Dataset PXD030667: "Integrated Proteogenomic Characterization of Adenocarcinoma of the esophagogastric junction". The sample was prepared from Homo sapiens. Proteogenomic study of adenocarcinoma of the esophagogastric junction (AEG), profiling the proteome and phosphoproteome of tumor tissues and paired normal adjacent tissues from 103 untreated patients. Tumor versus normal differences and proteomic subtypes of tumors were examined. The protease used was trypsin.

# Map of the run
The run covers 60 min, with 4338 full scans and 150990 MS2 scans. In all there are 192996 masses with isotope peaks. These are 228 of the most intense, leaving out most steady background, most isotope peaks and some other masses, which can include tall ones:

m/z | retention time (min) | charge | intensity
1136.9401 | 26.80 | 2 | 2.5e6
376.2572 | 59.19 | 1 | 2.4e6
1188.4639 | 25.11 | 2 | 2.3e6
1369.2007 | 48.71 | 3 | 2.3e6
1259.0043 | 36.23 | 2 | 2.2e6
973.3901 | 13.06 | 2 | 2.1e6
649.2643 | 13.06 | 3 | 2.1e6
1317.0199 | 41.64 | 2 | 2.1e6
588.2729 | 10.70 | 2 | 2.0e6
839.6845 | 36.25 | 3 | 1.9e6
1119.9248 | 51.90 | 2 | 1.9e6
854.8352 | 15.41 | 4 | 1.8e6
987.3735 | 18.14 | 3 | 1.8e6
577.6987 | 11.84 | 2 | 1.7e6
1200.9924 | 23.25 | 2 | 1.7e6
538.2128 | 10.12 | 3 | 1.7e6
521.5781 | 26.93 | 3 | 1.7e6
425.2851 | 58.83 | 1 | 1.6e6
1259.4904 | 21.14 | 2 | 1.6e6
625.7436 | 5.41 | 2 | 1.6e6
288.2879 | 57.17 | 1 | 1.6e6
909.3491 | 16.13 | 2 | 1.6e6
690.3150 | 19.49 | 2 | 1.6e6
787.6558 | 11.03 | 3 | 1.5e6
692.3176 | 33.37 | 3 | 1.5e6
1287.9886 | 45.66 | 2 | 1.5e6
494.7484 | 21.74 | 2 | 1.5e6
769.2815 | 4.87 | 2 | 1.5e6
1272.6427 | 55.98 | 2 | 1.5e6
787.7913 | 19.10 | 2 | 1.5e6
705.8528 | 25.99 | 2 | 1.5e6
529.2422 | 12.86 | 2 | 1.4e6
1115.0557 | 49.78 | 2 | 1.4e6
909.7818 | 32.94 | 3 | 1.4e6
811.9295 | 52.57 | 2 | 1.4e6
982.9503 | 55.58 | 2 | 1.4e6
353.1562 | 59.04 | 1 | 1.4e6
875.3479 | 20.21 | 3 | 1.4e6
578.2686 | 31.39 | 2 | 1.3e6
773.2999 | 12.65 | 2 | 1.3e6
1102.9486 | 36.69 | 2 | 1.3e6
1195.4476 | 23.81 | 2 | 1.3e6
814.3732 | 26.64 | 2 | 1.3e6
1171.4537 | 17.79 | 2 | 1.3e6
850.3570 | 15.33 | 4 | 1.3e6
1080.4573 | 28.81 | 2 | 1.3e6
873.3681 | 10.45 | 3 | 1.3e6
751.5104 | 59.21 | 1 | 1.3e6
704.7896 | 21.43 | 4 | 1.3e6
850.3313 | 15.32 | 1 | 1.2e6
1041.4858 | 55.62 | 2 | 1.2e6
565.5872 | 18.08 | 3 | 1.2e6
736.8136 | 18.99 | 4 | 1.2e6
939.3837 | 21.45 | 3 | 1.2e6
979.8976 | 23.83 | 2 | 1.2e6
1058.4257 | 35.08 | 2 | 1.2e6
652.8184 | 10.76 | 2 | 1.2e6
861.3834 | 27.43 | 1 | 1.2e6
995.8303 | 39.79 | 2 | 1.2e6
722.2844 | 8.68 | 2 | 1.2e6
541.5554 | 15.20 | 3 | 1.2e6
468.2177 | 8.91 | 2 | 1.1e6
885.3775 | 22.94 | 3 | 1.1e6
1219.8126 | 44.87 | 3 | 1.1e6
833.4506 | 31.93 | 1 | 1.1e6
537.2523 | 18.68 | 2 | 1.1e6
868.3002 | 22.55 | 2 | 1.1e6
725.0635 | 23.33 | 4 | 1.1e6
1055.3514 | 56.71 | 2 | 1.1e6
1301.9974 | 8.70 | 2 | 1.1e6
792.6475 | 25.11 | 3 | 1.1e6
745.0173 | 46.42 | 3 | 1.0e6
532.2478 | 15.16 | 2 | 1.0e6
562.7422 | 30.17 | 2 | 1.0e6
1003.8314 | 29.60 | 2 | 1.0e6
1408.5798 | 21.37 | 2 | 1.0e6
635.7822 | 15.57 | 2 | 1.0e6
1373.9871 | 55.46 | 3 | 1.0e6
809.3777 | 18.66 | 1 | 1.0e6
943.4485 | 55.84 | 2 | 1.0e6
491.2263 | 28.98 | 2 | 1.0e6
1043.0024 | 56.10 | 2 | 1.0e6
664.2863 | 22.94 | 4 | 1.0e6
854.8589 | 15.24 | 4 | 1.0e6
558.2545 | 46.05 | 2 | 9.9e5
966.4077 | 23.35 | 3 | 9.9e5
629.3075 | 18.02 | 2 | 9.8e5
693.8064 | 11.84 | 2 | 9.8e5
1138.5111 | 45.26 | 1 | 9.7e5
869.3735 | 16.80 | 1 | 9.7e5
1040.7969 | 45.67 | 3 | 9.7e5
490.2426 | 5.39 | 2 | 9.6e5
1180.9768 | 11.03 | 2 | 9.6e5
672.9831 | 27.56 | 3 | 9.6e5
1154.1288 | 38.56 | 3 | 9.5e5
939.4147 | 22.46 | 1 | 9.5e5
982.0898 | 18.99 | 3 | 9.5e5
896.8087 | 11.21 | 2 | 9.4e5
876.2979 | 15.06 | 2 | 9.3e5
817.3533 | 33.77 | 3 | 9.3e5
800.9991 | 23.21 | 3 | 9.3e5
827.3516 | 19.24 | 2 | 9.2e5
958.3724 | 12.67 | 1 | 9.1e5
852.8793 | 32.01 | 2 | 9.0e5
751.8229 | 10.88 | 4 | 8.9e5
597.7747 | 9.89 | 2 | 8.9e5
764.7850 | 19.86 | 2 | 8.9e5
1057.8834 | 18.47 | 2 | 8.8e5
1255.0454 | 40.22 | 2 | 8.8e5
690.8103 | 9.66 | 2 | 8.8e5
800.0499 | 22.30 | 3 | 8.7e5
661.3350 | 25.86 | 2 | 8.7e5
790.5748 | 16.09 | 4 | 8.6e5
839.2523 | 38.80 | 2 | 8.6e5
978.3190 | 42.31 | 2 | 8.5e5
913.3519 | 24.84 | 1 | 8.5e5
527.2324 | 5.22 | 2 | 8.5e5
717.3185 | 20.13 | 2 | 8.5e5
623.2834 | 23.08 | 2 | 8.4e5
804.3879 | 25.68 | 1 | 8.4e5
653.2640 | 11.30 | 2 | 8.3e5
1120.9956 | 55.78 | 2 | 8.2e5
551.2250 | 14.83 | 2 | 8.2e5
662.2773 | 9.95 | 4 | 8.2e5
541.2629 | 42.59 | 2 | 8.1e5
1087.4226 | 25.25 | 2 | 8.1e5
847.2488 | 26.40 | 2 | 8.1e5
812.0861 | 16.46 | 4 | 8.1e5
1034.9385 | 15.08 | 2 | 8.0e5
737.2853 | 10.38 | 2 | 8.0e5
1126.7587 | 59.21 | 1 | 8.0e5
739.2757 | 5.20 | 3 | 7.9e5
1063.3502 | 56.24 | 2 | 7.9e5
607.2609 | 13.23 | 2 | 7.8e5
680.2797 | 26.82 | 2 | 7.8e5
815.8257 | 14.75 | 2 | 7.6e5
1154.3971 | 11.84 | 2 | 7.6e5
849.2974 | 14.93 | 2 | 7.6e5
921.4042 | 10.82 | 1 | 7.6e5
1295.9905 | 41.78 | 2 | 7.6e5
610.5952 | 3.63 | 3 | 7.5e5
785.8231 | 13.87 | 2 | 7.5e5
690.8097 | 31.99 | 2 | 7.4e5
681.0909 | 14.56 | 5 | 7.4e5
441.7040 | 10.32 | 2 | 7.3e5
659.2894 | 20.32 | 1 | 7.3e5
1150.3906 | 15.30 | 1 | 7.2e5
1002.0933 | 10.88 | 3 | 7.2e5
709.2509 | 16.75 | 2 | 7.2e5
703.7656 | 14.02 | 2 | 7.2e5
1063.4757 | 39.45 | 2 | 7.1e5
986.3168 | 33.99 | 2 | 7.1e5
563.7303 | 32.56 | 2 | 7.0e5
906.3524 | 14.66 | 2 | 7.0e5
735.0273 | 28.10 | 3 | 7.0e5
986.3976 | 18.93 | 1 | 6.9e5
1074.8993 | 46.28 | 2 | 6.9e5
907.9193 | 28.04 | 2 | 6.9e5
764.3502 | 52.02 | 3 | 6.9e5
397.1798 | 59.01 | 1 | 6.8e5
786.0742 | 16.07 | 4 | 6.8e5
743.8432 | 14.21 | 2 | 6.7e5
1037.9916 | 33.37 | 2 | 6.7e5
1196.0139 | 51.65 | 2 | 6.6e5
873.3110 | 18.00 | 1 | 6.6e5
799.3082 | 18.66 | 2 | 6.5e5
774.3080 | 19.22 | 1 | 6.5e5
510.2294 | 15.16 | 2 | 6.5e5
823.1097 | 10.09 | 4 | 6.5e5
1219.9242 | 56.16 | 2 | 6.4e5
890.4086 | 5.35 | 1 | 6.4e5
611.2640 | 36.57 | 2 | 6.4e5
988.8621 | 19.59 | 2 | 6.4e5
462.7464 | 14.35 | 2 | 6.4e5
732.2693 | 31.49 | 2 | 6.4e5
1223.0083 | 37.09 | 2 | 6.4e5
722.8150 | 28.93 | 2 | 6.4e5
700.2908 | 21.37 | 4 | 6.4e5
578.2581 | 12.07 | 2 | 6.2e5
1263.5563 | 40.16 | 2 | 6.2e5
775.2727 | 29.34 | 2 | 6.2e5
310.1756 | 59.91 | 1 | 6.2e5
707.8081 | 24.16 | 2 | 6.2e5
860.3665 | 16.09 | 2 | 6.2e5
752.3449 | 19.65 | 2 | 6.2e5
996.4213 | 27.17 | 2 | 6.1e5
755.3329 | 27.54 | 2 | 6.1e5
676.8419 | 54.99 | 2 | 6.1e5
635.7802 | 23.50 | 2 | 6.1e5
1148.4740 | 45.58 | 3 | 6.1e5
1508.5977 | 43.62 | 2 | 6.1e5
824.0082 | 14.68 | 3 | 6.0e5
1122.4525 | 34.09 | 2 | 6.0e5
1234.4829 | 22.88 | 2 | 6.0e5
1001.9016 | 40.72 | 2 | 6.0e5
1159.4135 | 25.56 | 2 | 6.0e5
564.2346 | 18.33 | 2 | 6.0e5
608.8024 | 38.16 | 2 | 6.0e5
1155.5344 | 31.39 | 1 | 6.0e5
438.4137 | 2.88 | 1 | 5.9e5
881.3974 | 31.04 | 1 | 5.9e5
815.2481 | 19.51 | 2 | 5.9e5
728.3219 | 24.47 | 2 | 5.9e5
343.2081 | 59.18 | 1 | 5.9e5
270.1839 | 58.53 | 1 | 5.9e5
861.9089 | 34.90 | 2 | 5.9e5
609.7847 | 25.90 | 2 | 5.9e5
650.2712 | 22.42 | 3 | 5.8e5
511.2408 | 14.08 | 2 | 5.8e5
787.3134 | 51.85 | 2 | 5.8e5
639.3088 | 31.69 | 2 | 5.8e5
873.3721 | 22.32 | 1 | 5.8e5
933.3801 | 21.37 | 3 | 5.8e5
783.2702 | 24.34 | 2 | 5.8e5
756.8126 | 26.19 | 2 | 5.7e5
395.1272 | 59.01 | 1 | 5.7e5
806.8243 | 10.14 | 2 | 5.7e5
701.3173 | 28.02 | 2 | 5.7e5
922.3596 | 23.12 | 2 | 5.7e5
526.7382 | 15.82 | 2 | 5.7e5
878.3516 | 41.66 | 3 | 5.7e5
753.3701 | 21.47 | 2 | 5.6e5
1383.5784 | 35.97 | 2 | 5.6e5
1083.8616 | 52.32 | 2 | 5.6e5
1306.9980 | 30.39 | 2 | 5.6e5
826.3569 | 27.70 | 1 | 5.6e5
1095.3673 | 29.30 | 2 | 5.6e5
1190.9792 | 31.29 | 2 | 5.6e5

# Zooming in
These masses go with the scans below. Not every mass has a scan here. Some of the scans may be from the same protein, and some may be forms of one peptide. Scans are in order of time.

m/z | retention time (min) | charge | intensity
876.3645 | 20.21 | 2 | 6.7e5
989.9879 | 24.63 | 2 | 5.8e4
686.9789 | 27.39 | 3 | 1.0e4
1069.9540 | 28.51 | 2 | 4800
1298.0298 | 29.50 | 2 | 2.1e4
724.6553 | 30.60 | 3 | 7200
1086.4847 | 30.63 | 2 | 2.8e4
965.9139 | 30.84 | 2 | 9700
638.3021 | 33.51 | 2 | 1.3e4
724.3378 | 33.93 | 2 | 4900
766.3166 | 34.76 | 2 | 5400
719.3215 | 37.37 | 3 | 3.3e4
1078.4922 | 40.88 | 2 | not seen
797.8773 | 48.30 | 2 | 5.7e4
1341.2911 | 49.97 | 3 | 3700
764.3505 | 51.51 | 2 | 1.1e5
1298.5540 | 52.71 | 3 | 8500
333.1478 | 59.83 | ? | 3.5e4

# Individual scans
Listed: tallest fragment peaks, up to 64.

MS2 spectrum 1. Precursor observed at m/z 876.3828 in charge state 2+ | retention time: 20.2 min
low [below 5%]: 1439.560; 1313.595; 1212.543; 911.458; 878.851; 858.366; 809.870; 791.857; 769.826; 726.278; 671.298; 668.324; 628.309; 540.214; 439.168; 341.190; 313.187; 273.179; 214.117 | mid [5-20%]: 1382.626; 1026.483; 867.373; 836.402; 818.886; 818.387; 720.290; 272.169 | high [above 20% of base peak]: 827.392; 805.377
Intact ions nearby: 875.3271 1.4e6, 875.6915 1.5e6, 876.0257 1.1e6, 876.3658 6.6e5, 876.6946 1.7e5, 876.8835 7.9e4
Explained peaks: 272.169 = y2 +PR; 439.168 = y3 +S(ph); 540.214 = y4 +T; 726.278 = y6 +GE; 1439.560 = y12; 720.290 = y12^2+; 769.826 = y13^2+ +V; 214.117 = b2 +VN; 313.187 = b3 +V; 668.324 = b6 +PEE; 911.458 = b8 +SR; 1026.483 = b9 +N(deam); 1212.543 = b11 +GE; 1313.595 = b12 +T; 341.190 = y3-H3PO4; 628.309 = y6-H3PO4; 671.298 = y12-H3PO4^2+; 1382.626 = b13-H3PO4; 827.392 = parent-H3PO4^2+; 867.373 = parent-H2O^2+
Assignment: VNVPEESRN(deam)GETS(ph)PR
Probability: 0.90
Protein: Gamma-adducin (ADD3, Q9UEY8)

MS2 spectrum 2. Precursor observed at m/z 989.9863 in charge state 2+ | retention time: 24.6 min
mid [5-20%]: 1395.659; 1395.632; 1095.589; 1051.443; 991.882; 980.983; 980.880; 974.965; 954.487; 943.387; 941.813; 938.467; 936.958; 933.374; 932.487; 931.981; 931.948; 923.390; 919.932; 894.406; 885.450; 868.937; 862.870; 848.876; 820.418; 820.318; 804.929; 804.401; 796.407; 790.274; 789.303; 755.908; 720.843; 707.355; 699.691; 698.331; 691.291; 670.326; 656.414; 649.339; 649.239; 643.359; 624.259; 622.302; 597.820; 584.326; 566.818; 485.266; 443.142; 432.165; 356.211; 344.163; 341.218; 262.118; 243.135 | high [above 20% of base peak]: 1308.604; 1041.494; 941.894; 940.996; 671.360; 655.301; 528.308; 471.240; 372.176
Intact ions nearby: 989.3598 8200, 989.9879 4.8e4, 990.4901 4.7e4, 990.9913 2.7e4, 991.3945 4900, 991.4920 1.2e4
Explained peaks: 938.467 = y8; 1308.604 = y12; 1395.659 = y13 +S; 698.331 = y13^2+; 804.401 = y15^2+ +VL; 868.937 = y16^2+ +E; 243.135 = b2 +IE; 372.176 = b3 +E; 471.240 = b4 +V; 584.326 = b5 +L; 671.360 = b6 +S; 954.487 = b9 +PEG; 1041.494 = b10 +S; 528.308 = y5-H3PO4; 656.414 = y6-H3PO4; 649.339 = y13-H3PO4^2+; 940.996 = parent-H3PO4^2+; 980.983 = parent-H2O^2+
Assignment: IEEVLSPEGSPSKSPS(ph)KK
Probability: 0.55
Competing matches: IEEVLSPEGSPSKS(ph)PSKK (confidence 0.40)
Protein: Gamma-adducin (ADD3, Q9UEY8)

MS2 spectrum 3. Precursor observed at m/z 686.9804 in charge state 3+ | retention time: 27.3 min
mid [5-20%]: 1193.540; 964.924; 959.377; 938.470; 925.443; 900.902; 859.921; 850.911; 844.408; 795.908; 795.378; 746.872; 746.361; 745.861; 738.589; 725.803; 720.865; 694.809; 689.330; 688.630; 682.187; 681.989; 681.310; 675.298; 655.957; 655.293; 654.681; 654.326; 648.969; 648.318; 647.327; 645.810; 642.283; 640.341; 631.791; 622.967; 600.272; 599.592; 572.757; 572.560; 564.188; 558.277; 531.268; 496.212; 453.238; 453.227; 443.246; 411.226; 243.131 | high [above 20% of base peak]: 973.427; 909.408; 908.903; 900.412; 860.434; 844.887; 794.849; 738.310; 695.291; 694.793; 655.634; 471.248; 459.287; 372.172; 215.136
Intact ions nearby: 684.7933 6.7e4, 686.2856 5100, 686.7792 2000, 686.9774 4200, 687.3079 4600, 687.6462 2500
Explained peaks: 459.287 = y4; 938.470 = y8; 694.793 = y12^2+; 738.310 = y13^2+ +S; 794.849 = y14^2+ +L; 908.903 = y16^2+ +EV; 973.427 = y17^2+ +E; 243.131 = b2 +IE; 372.172 = b3 +E; 471.248 = b4 +V; 1193.540 = y11-H3PO4; 645.810 = y12-H3PO4^2+; 689.330 = y13-H3PO4^2+; 745.861 = y14-H3PO4^2+; 859.921 = y16-H3PO4^2+; 964.924 = y17-NH3^2+; 453.238 = b4-H2O; 215.136 = a2; 443.246 = a4; 654.326 = parent-H3PO4^3+; 681.310 = parent-NH3^3+; 746.361 = y14-H3PO4^2+ isotope; 909.408 = y16^2+ isotope
Assignment: IEEVLSPEGS(ph)PSKS(ph)PSKK
Probability: 0.70
Competing matches: IEEVLSPEGS(ph)PS(ph)KSPSKK (confidence 0.15); IEEVLSPEGSPS(ph)KS(ph)PSKK (confidence 0.10)
Protein: Gamma-adducin (ADD3, Q9UEY8)

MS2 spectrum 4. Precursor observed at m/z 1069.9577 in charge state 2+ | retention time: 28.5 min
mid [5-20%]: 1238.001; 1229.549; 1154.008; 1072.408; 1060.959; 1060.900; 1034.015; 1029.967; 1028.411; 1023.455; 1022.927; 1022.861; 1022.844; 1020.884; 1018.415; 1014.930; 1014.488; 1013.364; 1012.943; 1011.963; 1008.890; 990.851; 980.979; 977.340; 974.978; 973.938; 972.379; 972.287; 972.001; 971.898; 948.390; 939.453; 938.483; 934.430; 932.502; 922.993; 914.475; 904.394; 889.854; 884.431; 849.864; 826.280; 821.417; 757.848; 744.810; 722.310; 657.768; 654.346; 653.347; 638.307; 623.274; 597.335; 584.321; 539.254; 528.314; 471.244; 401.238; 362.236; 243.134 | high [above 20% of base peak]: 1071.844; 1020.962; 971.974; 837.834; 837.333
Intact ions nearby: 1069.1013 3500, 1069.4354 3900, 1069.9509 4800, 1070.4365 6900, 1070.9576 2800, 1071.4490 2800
Explained peaks: 539.254 = y4; 243.134 = b2 +IE; 471.244 = b4 +EV; 584.321 = b5 +L; 528.314 = y5-H3PO4; 653.347 = b6-H2O; 1020.962 = parent-H3PO4^2+; 1060.959 = parent-H2O^2+
Assignment: IEEVLSPEGS(ph)PS(ph)KSPS(ph)KK
Probability: 0.10
Competing matches: IEEVLS(ph)PEGS(ph)PSKSPS(ph)KK (confidence 0.10); IEEVLS(ph)PEGS(ph)PSKS(ph)PSKK (confidence 0.05); IEEVLSPEGS(ph)PS(ph)KS(ph)PSKK (confidence 0.05); none of these (confidence 0.70)
Protein: Gamma-adducin (ADD3, Q9UEY8), if the peptide is right

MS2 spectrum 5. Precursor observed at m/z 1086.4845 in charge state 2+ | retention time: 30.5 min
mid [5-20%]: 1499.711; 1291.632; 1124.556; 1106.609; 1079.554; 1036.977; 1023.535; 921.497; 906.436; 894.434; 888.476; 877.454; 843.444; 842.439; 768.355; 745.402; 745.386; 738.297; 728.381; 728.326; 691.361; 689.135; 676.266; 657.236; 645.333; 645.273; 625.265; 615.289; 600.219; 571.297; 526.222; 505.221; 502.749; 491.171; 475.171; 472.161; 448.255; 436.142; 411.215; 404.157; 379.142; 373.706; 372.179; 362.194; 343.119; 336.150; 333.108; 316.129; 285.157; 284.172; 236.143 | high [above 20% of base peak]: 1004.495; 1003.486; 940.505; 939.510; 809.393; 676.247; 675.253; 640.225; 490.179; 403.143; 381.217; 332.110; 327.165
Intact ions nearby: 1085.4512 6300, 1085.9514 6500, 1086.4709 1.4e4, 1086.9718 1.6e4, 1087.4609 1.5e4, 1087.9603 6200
Explained peaks: 284.172 = y2 +HK; 381.217 = y3 +P; 615.289 = y5 +SM(ox); 809.393 = y7 +PP; 906.436 = y8 +P; 1003.486 = y9 +P; 332.110 = b3 +(ac)-SSD; 403.143 = b4 +A; 490.179 = b5 +S; 675.253 = b7 +QG; 472.161 = b5-H2O; 600.219 = b6-H2O; 657.236 = b7-H2O; 1004.495 = y9 isotope
Assignment: (ac)-SSDASQGVITT(ph)PPPPSM(ox)PHK
Probability: 0.65
Competing matches: (ac)-SSDASQGVIT(ph)TPPPPSM(ox)PHK (confidence 0.25)
Protein: Gamma-adducin (ADD3, Q9UEY8)

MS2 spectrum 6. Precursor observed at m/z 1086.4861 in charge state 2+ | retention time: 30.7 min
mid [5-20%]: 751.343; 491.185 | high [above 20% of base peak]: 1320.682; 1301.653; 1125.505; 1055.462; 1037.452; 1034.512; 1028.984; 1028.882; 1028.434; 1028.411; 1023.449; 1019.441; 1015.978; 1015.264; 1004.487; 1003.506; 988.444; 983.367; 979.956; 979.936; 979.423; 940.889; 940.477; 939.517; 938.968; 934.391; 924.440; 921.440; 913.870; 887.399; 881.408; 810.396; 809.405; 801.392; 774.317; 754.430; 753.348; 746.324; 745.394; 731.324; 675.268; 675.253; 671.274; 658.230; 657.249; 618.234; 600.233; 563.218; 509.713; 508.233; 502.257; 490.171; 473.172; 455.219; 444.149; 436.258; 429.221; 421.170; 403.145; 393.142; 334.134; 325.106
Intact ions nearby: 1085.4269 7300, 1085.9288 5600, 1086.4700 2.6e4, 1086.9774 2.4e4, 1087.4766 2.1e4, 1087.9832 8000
Explained peaks: 809.405 = y7; 1003.506 = y9 +PP; 403.145 = b4; 490.171 = b5 +S; 618.234 = b6 +Q; 675.253 = b7 +G; 774.317 = b8 +V; 887.399 = b9 +I; 988.444 = b10 +T; 745.394 = y7-CH4SO; 600.233 = b6-H2O; 657.249 = b7-H2O; 658.230 = b7-NH3; 746.324 = a8
Assignment: (ac)-SSDASQGVITT(ph)PPPPSM(ox)PHK
Probability: 0.85
Competing matches: none of these (confidence 0.15)
Protein: Gamma-adducin (ADD3, Q9UEY8)

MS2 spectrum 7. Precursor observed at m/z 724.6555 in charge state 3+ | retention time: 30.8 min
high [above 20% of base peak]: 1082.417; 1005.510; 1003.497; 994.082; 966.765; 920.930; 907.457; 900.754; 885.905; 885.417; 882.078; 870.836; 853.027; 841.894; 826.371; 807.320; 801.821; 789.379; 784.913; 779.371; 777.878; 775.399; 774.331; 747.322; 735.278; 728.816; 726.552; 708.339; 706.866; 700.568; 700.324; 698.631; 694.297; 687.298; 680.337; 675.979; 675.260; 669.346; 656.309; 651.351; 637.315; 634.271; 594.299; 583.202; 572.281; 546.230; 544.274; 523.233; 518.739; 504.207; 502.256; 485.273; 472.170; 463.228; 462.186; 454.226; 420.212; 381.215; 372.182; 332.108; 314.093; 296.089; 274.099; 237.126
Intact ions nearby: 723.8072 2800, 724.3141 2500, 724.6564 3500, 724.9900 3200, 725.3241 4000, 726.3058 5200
Same neutral mass as scan 6, at another charge and at about the same time. Shared peaks include that scan's b7, b8 and y9.
Explained peaks: 1003.497 = y9; 502.256 = y9^2+; 777.878 = y14^2+; 841.894 = y15^2+ +Q; 885.417 = y16^2+ +S; 920.930 = y17^2+ +A; 332.108 = b3 +(ac)-SSD; 675.260 = b7; 774.331 = b8 +V; 594.299 = y11-H3PO4^2+; 634.271 = y11-H2O^2+; 314.093 = b3-H2O; 472.170 = b5-H2O
Assignment: (ac)-SSDASQGVITT(ph)PPPPSM(ox)PHK
Probability: 0.70
Competing matches: (ac)-SSDASQGVIT(ph)TPPPPSM(ox)PHK (confidence 0.20)
Protein: Gamma-adducin (ADD3, Q9UEY8)

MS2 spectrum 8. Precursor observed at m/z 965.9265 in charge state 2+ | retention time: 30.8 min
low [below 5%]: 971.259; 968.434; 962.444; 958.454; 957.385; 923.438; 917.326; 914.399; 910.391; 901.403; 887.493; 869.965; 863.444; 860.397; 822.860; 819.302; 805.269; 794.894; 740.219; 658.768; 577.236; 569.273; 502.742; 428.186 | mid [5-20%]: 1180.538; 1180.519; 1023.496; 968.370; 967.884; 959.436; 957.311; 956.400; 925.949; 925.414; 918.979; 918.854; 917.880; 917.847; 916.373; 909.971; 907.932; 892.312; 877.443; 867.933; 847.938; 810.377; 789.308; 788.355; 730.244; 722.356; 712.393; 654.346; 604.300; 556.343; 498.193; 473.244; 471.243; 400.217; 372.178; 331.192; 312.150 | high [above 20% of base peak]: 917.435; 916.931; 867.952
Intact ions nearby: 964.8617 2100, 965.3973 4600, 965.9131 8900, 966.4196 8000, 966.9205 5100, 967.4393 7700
Explained peaks: 331.192 = y3 +PSK; 498.193 = y4 +S(ph); 810.377 = y7 +PSK; 1180.519 = y11; 372.178 = b3 +IEE; 471.243 = b4 +V; 400.217 = y4-H3PO4; 712.393 = y7-H3PO4; 860.397 = y16-H3PO4^2+; 1023.496 = b10-H3PO4; 916.931 = parent-H3PO4^2+; 577.236 = internal-PSKS(ph)P; 917.435 = parent-H3PO4^2+ isotope
Assignment: IEEVLS(ph)PEGSPSKS(ph)PSK
Probability: 0.45
Competing matches: IEEVLSPEGS(ph)PSKS(ph)PSK (confidence 0.30); IEEVLS(ph)PEGSPSKSPS(ph)K (confidence 0.05); none of these (confidence 0.20)
Protein: Gamma-adducin (ADD3, Q9UEY8)

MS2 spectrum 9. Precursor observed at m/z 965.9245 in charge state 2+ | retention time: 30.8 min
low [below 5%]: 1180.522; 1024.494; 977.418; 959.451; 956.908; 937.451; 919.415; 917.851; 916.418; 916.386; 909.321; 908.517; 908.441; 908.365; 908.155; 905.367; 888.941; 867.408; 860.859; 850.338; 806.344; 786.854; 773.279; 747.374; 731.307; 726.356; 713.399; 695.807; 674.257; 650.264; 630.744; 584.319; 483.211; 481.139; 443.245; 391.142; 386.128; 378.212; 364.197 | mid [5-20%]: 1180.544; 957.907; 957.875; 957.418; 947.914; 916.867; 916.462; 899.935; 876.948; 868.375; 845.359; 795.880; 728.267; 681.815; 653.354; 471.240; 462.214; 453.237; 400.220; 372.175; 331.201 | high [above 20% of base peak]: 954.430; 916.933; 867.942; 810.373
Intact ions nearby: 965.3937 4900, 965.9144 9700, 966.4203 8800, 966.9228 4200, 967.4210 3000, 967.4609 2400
Explained peaks: 331.201 = y3 +PSK; 810.373 = y7; 954.430 = y9 +GS; 1180.522 = y11 +PE; 674.257 = y12^2+ +S(ph); 372.175 = b3 +IEE; 471.240 = b4 +V; 584.319 = b5 +L; 977.418 = b8 +S(ph)PE; 400.220 = y4-H3PO4; 681.815 = y13-H3PO4^2+; 795.880 = y15-H3PO4^2+; 453.237 = b4-H2O; 653.354 = b6-H3PO4; 916.933 = parent-H3PO4^2+; 956.908 = parent-H2O^2+; 957.418 = parent-NH3^2+
Assignment: IEEVLS(ph)PEGSPSKS(ph)PSK
Probability: 0.90
Competing matches: IEEVLS(ph)PEGSPSKSPS(ph)K (confidence 0.05)
Protein: Gamma-adducin (ADD3, Q9UEY8)

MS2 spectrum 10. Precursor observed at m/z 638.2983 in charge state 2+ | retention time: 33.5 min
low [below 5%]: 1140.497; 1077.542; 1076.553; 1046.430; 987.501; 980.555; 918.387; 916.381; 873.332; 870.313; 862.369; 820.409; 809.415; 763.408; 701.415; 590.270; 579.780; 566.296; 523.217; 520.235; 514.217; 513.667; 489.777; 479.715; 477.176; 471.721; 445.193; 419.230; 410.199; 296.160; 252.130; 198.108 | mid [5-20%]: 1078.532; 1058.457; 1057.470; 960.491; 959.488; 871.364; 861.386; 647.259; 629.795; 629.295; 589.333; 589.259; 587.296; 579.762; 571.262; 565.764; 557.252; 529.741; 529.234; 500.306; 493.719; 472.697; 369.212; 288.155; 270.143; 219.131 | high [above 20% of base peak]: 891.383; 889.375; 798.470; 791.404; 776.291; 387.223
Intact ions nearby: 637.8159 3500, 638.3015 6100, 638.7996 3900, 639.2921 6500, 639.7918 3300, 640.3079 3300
Explained peaks: 219.131 = y2 +TV; 387.223 = y4 +PA; 500.306 = y5 +I; 647.259 = b5; 776.291 = b6 +E; 889.375 = b7 +I; 445.193 = b7^2+; 493.719 = b8^2+ +P; 1057.470 = b9 +A; 529.234 = b9^2+; 579.762 = b10^2+ +T; 369.212 = y4-H2O; 791.404 = b7-H3PO4; 871.364 = b7-H2O; 959.488 = b9-H3PO4; 520.235 = b9-H2O^2+; 1140.497 = b10-H2O; 861.386 = a7; 629.295 = parent-H2O^2+; 270.143 = internal-PAT; 960.491 = b9-H3PO4 isotope
Assignment: HKS(ph)DVEIPATV
Probability: 0.99
Protein: Gamma-adducin (ADD3, Q9UEY8)

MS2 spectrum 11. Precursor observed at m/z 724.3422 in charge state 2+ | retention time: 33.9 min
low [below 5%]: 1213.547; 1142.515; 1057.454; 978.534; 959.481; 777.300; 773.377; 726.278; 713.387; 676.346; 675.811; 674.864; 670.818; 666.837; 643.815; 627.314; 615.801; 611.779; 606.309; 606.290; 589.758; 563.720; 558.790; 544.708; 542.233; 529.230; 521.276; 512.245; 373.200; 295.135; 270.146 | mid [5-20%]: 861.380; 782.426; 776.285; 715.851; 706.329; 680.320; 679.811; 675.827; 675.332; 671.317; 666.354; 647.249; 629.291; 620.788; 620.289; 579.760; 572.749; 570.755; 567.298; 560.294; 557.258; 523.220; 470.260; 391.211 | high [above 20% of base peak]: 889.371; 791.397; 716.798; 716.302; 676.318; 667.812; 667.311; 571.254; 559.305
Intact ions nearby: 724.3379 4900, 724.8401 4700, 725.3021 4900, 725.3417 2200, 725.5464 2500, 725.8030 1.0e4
Relative to scan 10, the neutral mass is about 172.09 Da heavier. The peaks in common include scan 10's b5, b6, b7, b9, b9^2+ and b10^2+. Moved by the same mass: scan 10's y2 to 391.211 (y4 here), y4 to 559.305 (y6 here).
Explained peaks: 391.211 = y4; 559.305 = y6 +PA; 647.249 = b5; 776.285 = b6 +E; 889.371 = b7 +I; 1057.454 = b9 +PA; 529.230 = b9^2+; 579.760 = b10^2+ +T; 629.291 = b11^2+ +V; 679.811 = b12^2+ +T; 373.200 = y4-H2O; 791.397 = b7-H3PO4; 959.481 = b9-H3PO4; 570.755 = b10-H2O^2+; 571.254 = b10-NH3^2+; 620.289 = b11-H2O^2+; 620.788 = b11-NH3^2+; 670.818 = b12-H2O^2+; 671.317 = b12-NH3^2+; 861.380 = a7
Assignment: HKS(ph)DVEIPATVTA
Probability: 0.99
Protein: Gamma-adducin (ADD3, Q9UEY8)

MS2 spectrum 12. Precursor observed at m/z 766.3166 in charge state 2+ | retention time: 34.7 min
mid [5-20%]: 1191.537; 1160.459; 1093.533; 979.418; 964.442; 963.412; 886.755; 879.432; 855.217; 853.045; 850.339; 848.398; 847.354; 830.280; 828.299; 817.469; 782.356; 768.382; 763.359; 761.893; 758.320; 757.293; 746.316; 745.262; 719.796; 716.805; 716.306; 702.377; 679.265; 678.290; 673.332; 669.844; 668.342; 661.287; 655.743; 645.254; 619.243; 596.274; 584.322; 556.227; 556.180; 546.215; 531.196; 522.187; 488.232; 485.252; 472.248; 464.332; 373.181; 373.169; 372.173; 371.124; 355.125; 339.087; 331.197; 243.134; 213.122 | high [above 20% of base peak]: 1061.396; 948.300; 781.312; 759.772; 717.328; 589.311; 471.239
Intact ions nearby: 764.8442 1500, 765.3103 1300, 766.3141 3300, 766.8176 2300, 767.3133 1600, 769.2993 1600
Compared with scan 9, the neutral mass is about 399.22 Da lighter. Recurring here: that scan's b3, b4, b5 and y3. Moved by the same mass: that scan's y11 to 781.312 (y7 here).
Explained peaks: 331.197 = y3 +PSK; 781.312 = y7; 948.300 = y8 +S(ph); 1061.396 = y9 +L; 531.196 = y9^2+; 1160.459 = y10 +V; 645.254 = y11^2+ +E; 243.134 = b2 +IE; 372.173 = b3 +E; 471.239 = b4 +V; 584.322 = b5 +L; 850.339 = y8-H3PO4; 963.412 = y9-H3PO4; 522.187 = y9-H2O^2+; 1191.537 = y11-H3PO4; 596.274 = y11-H3PO4^2+; 879.432 = b8-H3PO4; 717.328 = parent-H3PO4^2+
Assignment: IEEVLS(ph)PEGS(ph)PSK
Probability: 0.98
Protein: Gamma-adducin (ADD3, Q9UEY8)

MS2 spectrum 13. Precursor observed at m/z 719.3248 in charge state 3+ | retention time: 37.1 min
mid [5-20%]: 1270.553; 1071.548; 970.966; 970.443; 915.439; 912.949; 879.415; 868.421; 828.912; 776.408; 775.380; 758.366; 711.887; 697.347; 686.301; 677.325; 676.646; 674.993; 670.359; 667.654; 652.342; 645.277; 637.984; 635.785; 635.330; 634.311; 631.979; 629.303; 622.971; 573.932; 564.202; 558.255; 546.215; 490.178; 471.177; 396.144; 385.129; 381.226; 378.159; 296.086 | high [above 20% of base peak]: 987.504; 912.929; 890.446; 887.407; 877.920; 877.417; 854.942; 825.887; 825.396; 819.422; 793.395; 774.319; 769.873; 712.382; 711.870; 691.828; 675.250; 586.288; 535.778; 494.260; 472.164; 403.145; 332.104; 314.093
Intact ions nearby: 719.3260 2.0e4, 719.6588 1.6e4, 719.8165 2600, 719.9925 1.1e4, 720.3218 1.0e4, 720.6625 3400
Against scan 6, the neutral mass is about 16.01 Da lighter. The peaks in common include scan 6's b4, b5, b7, b8 and b9. Shifted by that mass: scan 6's y7 to 793.395, y9 to 987.504.
Explained peaks: 381.226 = y3 +PHK; 793.395 = y7; 890.446 = y8 +P; 987.504 = y9 +P; 494.260 = y9^2+; 691.828 = y12^2+ +ITT(ph); 769.873 = y14^2+ +GV; 877.417 = y16^2+ +SQ; 912.949 = y17^2+ +A; 970.443 = y18^2+ +D; 332.104 = b3 +(ac)-SSD; 403.145 = b4 +A; 490.178 = b5 +S; 675.250 = b7 +QG; 774.319 = b8 +V; 887.407 = b9 +I; 775.380 = y7-H2O; 535.778 = y10-H3PO4^2+; 825.396 = y15-NH3^2+; 868.421 = y16-H2O^2+; 314.093 = b3-H2O; 385.129 = b4-H2O; 472.164 = b5-H2O; 877.920 = y16^2+ isotope
Assignment: (ac)-SSDASQGVITT(ph)PPPPSMPHK
Probability: 0.95
Protein: Gamma-adducin (ADD3, Q9UEY8)

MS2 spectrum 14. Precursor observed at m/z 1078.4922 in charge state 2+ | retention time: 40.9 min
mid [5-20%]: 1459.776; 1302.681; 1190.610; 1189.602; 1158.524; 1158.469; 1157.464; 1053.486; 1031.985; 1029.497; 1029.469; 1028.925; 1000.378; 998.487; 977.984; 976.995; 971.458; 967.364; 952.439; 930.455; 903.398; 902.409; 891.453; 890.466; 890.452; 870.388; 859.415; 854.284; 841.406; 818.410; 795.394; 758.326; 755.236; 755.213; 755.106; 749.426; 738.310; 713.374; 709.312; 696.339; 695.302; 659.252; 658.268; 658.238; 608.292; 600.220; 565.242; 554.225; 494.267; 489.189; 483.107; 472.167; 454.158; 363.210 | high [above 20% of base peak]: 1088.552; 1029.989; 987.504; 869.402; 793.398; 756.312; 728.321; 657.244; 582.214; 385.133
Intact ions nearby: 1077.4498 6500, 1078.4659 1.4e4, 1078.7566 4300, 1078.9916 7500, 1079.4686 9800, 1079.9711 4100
The same neutral mass as scan 13, at another charge, but 4 min later. A modification may sit on another residue here, which would move the fragments between the two sites. Recurring here: scan 13's y7, y8 and y9.
Explained peaks: 696.339 = y6; 793.398 = y7 +P; 890.452 = y8 +P; 987.504 = y9 +P; 1088.552 = y10 +T; 1189.602 = y11 +T; 1302.681 = y12 +I; 930.455 = y18^2+; 483.107 = b4; 755.236 = b7 +SQG; 854.284 = b8 +V; 967.364 = b9 +I; 363.210 = y3-H2O; 385.133 = b4-H3PO4; 472.167 = b5-H3PO4; 600.220 = b6-H3PO4; 657.244 = b7-H3PO4; 756.312 = b8-H3PO4; 869.402 = b9-H3PO4; 1029.497 = parent-H3PO4^2+
Assignment: (ac)-SS(ph)DASQGVITTPPPPSMPHK
Probability: 0.70
Competing matches: (ac)-S(ph)SDASQGVITTPPPPSMPHK (confidence 0.30)
Protein: Gamma-adducin (ADD3, Q9UEY8)

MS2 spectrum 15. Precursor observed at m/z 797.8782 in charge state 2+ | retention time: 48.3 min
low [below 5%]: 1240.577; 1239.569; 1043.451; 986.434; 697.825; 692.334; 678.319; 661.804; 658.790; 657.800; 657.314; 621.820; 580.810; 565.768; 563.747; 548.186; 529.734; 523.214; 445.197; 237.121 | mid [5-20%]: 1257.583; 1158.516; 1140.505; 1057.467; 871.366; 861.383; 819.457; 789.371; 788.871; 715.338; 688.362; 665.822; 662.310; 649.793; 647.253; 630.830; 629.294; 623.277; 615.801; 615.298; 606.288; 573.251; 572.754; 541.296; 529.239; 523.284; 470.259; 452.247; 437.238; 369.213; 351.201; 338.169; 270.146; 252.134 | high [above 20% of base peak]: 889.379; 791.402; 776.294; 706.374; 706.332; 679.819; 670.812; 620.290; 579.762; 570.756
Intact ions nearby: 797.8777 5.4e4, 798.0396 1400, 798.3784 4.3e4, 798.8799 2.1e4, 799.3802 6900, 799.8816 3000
Compared with scan 11, this peptide measures about 147.07 Da heavier. Recurring here: scan 11's b5, b6, b7, b9, b9^2+, b10^2+, b11^2+ and b12^2+. Moved by the same mass: scan 11's y6 to 706.374 (y7 here).
Explained peaks: 237.121 = y2 +AF; 338.169 = y3 +T; 437.238 = y4 +V; 706.374 = y7 +PAT; 819.457 = y8 +I; 548.186 = b4; 647.253 = b5 +V; 776.294 = b6 +E; 889.379 = b7 +I; 445.197 = b7^2+; 986.434 = b8 +P; 1057.467 = b9 +A; 529.239 = b9^2+; 1158.516 = b10 +T; 579.762 = b10^2+; 1257.583 = b11 +V; 629.294 = b11^2+; 679.819 = b12^2+ +T; 715.338 = b13^2+ +A; 688.362 = y7-H2O; 678.319 = b6-H3PO4; 791.402 = b7-H3PO4; 871.366 = b7-H2O; 1140.505 = b10-H2O; 570.756 = b10-H2O^2+; 1239.569 = b11-H2O; 620.290 = b11-H2O^2+; 630.830 = b12-H3PO4^2+; 670.812 = b12-H2O^2+; 706.332 = b13-H2O^2+; 861.383 = a7; 788.871 = parent-H2O^2+; 789.371 = parent-NH3^2+; 252.134 = internal-PAT-H2O; 270.146 = internal-PAT; 369.213 = internal-PATV; 470.259 = internal-PATVT; 541.296 = internal-PATVTA; 1240.577 = b11-H2O isotope
Assignment: HKS(ph)DVEIPATVTAF
Probability: 0.99
Protein: Gamma-adducin (ADD3, Q9UEY8)

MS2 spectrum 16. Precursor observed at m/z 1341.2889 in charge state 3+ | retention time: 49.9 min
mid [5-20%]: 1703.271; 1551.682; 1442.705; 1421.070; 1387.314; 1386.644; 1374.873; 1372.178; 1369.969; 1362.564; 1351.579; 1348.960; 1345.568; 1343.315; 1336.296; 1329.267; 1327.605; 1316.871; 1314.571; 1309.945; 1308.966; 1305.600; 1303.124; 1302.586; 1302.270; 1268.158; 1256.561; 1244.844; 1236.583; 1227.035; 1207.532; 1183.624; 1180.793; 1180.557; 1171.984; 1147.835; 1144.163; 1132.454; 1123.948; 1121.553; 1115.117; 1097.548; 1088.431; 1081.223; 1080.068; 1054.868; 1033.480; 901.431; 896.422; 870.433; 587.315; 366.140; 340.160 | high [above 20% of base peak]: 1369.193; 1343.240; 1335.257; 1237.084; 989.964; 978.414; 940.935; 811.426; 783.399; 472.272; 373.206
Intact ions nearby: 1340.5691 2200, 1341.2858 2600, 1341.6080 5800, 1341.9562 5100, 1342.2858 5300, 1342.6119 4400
Explained peaks: 373.206 = y3 +PEK; 472.272 = y4 +V; 811.426 = y7 +PQN; 978.414 = y8 +S(ph); 1207.532 = y10 +TQ; 896.422 = y15^2+; 1227.035 = y22^2+; 870.433 = b8; 1256.561 = b11 +EQE; 1236.583 = b23^2+; 783.399 = y14-H3PO4^2+; 1335.257 = parent-H2O^3+; 340.160 = internal-PQN
Assignment: KQQGLEDAEQELLSDDASSVSQIQSQTQS(ph)PQNVPEK
Probability: 0.90
Protein: Gamma-adducin (ADD3, Q9UEY8)

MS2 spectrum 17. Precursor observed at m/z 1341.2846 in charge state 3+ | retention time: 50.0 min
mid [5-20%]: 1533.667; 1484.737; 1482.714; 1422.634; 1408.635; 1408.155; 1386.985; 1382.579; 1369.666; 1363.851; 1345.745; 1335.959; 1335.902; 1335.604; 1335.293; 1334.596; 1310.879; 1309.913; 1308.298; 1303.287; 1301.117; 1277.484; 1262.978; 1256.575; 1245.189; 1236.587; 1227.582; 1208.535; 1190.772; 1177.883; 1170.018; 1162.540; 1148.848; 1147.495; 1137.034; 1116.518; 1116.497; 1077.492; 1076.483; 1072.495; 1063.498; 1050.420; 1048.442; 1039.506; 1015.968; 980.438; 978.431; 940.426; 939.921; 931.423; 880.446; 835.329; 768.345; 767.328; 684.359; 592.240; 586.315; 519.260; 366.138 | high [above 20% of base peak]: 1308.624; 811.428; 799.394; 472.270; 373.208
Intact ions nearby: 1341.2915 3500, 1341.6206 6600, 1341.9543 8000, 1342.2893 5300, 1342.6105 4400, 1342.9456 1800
The same precursor as scan 16 and at about the same time. Recurring here: that scan's b11, b23^2+, y3, y4, y7 and y8.
Explained peaks: 373.208 = y3 +PEK; 472.270 = y4 +V; 586.315 = y5 +N; 811.428 = y7 +PQ; 978.431 = y8 +S(ph); 1335.604 = y11 +QTQ; 1422.634 = y12 +S; 939.921 = y16^2+; 1076.483 = y19^2+ +SSV; 684.359 = b6; 799.394 = b7 +D; 1256.575 = b11; 1369.666 = b12 +L; 1482.714 = b13 +L; 1072.495 = b20^2+; 1236.587 = b23^2+ +SQI; 1408.155 = b26^2+ +QSQ; 880.446 = y8-H3PO4; 1533.667 = y13-NH3; 767.328 = y13-NH3^2+; 931.423 = y16-NH3^2+; 1063.498 = b20-H2O^2+; 1227.582 = b23-H2O^2+; 1308.624 = parent-H3PO4^3+; 1335.293 = parent-H2O^3+; 940.426 = y16^2+ isotope
Assignment: KQQGLEDAEQELLSDDASSVSQIQSQTQS(ph)PQNVPEK
Probability: 0.90
Protein: Gamma-adducin (ADD3, Q9UEY8)

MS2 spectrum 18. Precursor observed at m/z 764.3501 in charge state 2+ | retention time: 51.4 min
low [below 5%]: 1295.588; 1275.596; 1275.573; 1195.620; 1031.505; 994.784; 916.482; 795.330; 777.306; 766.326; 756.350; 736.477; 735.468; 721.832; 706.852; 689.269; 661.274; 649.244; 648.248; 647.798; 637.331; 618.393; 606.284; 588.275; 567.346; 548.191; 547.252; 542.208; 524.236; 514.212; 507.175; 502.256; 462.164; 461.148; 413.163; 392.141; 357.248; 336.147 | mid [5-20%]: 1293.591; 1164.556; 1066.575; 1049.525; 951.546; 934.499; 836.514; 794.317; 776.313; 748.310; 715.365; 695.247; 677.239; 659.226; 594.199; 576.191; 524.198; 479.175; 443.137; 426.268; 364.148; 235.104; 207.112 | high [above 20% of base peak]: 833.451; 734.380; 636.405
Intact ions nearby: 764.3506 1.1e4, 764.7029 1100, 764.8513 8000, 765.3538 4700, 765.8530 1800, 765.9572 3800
Explained peaks: 357.248 = y3 +PLK; 637.331 = y5 +LS(ph); 734.380 = y6 +P; 833.451 = y7 +V; 934.499 = y8 +T; 1049.525 = y9 +D; 1164.556 = y10 +D; 1293.591 = y11 +E; 235.104 = b2 +SF; 364.148 = b3 +E; 479.175 = b4 +D; 594.199 = b5 +D; 695.247 = b6 +T; 794.317 = b7 +V; 426.268 = y4-H3PO4; 636.405 = y6-H3PO4; 735.468 = y7-H3PO4; 836.514 = y8-H3PO4; 916.482 = y8-H2O; 951.546 = y9-H3PO4; 1031.505 = y9-H2O; 1066.575 = y10-H3PO4; 1195.620 = y11-H3PO4; 576.191 = b5-H2O; 677.239 = b6-H2O; 776.313 = b7-H2O; 207.112 = a2; 766.326 = a7; 715.365 = parent-H3PO4^2+; 392.141 = internal-FED; 461.148 = internal-EDDT; 588.275 = internal-PLS(ph)PL
Assignment: SFEDDTVPLS(ph)PLK
Probability: 0.99
Protein: Gamma-adducin (ADD3, Q9UEY8)

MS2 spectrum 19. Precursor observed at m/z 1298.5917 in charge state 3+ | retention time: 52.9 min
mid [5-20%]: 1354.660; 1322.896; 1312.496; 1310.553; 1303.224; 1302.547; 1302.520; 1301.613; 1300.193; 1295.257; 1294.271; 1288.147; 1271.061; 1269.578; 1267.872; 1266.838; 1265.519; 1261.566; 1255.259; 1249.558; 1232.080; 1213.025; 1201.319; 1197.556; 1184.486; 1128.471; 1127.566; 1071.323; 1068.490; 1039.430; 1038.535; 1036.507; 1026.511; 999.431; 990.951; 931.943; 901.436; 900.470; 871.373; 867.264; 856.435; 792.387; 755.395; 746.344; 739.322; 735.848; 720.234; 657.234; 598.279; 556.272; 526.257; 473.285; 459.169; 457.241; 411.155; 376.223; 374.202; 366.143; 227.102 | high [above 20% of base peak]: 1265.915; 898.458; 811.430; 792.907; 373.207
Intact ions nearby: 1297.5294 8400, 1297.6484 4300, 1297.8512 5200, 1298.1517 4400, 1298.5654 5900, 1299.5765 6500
Explained peaks: 373.207 = y3 +PEK; 811.430 = y7; 898.458 = y8 +S; 1026.511 = y9 +Q; 1127.566 = y10 +T; 556.272 = b5; 871.373 = b8 +DAE; 999.431 = b9 +Q; 1128.471 = b10 +E; 1354.660 = b12 +LL; 1261.566 = y23-H2O^2+; 1265.915 = parent-H3PO4^3+; 227.102 = internal-PE; 457.241 = internal-SQIQ
Assignment: QQGLEDAEQELLSDDASSVSQIQS(ph)QTQSPQNVPEK
Probability: 0.35
Competing matches: QQGLEDAEQELLS(ph)DDASSVSQIQSQTQSPQNVPEK (confidence 0.20); QQGLEDAEQELLSDDASSVS(ph)QIQSQTQSPQNVPEK (confidence 0.10); QQGLEDAEQELLSDDASS(ph)VSQIQSQTQSPQNVPEK (confidence 0.10); none of these (confidence 0.25)
Protein: Gamma-adducin (ADD3, Q9UEY8), if the peptide is right

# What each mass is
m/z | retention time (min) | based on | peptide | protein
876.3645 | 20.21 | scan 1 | VNVPEESRN(deam)GETS(ph)PR | ADD3
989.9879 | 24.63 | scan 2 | IEEVLSPEGSPSKSPS(ph)KK (site uncertain) | ADD3
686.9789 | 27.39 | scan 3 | IEEVLSPEGS(ph)PSKS(ph)PSKK (site uncertain) | ADD3
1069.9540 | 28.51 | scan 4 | IEEVLSPEGS(ph)PS(ph)KSPS(ph)KK (only a guess) | ADD3, if the peptide is right
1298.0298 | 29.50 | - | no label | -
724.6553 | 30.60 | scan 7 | (ac)-SSDASQGVITT(ph)PPPPSM(ox)PHK (site uncertain) | ADD3
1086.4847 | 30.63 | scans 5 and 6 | (ac)-SSDASQGVITT(ph)PPPPSM(ox)PHK | ADD3
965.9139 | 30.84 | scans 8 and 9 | IEEVLS(ph)PEGSPSKS(ph)PSK (site uncertain) | ADD3
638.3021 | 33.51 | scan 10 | HKS(ph)DVEIPATV | ADD3
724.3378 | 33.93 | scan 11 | HKS(ph)DVEIPATVTA | ADD3
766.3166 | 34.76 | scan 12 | IEEVLS(ph)PEGS(ph)PSK | ADD3
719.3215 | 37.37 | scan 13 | (ac)-SSDASQGVITT(ph)PPPPSMPHK | ADD3
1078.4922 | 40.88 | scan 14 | (ac)-SS(ph)DASQGVITTPPPPSMPHK (site uncertain) | ADD3
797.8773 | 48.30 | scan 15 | HKS(ph)DVEIPATVTAF | ADD3
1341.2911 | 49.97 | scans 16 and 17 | KQQGLEDAEQELLSDDASSVSQIQSQTQS(ph)PQNVPEK | ADD3
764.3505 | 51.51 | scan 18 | SFEDDTVPLS(ph)PLK | ADD3
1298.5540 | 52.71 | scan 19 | QQGLEDAEQELLSDDASSVSQIQS(ph)QTQSPQNVPEK (only a guess) | ADD3, if the peptide is right
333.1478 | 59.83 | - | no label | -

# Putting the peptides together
- Scans 1, 2, 3, 5, 6, 7, 8, 9, 10, 11, 12, 13, 14, 15, 16, 17 and 18: 10 peptides of Gamma-adducin (ADD3, Q9UEY8). These scans cover residues 2-21, 400-426, 449-463, 572-607 and 668-685 of its 706 residues. Scans 4 and 19 may belong here too.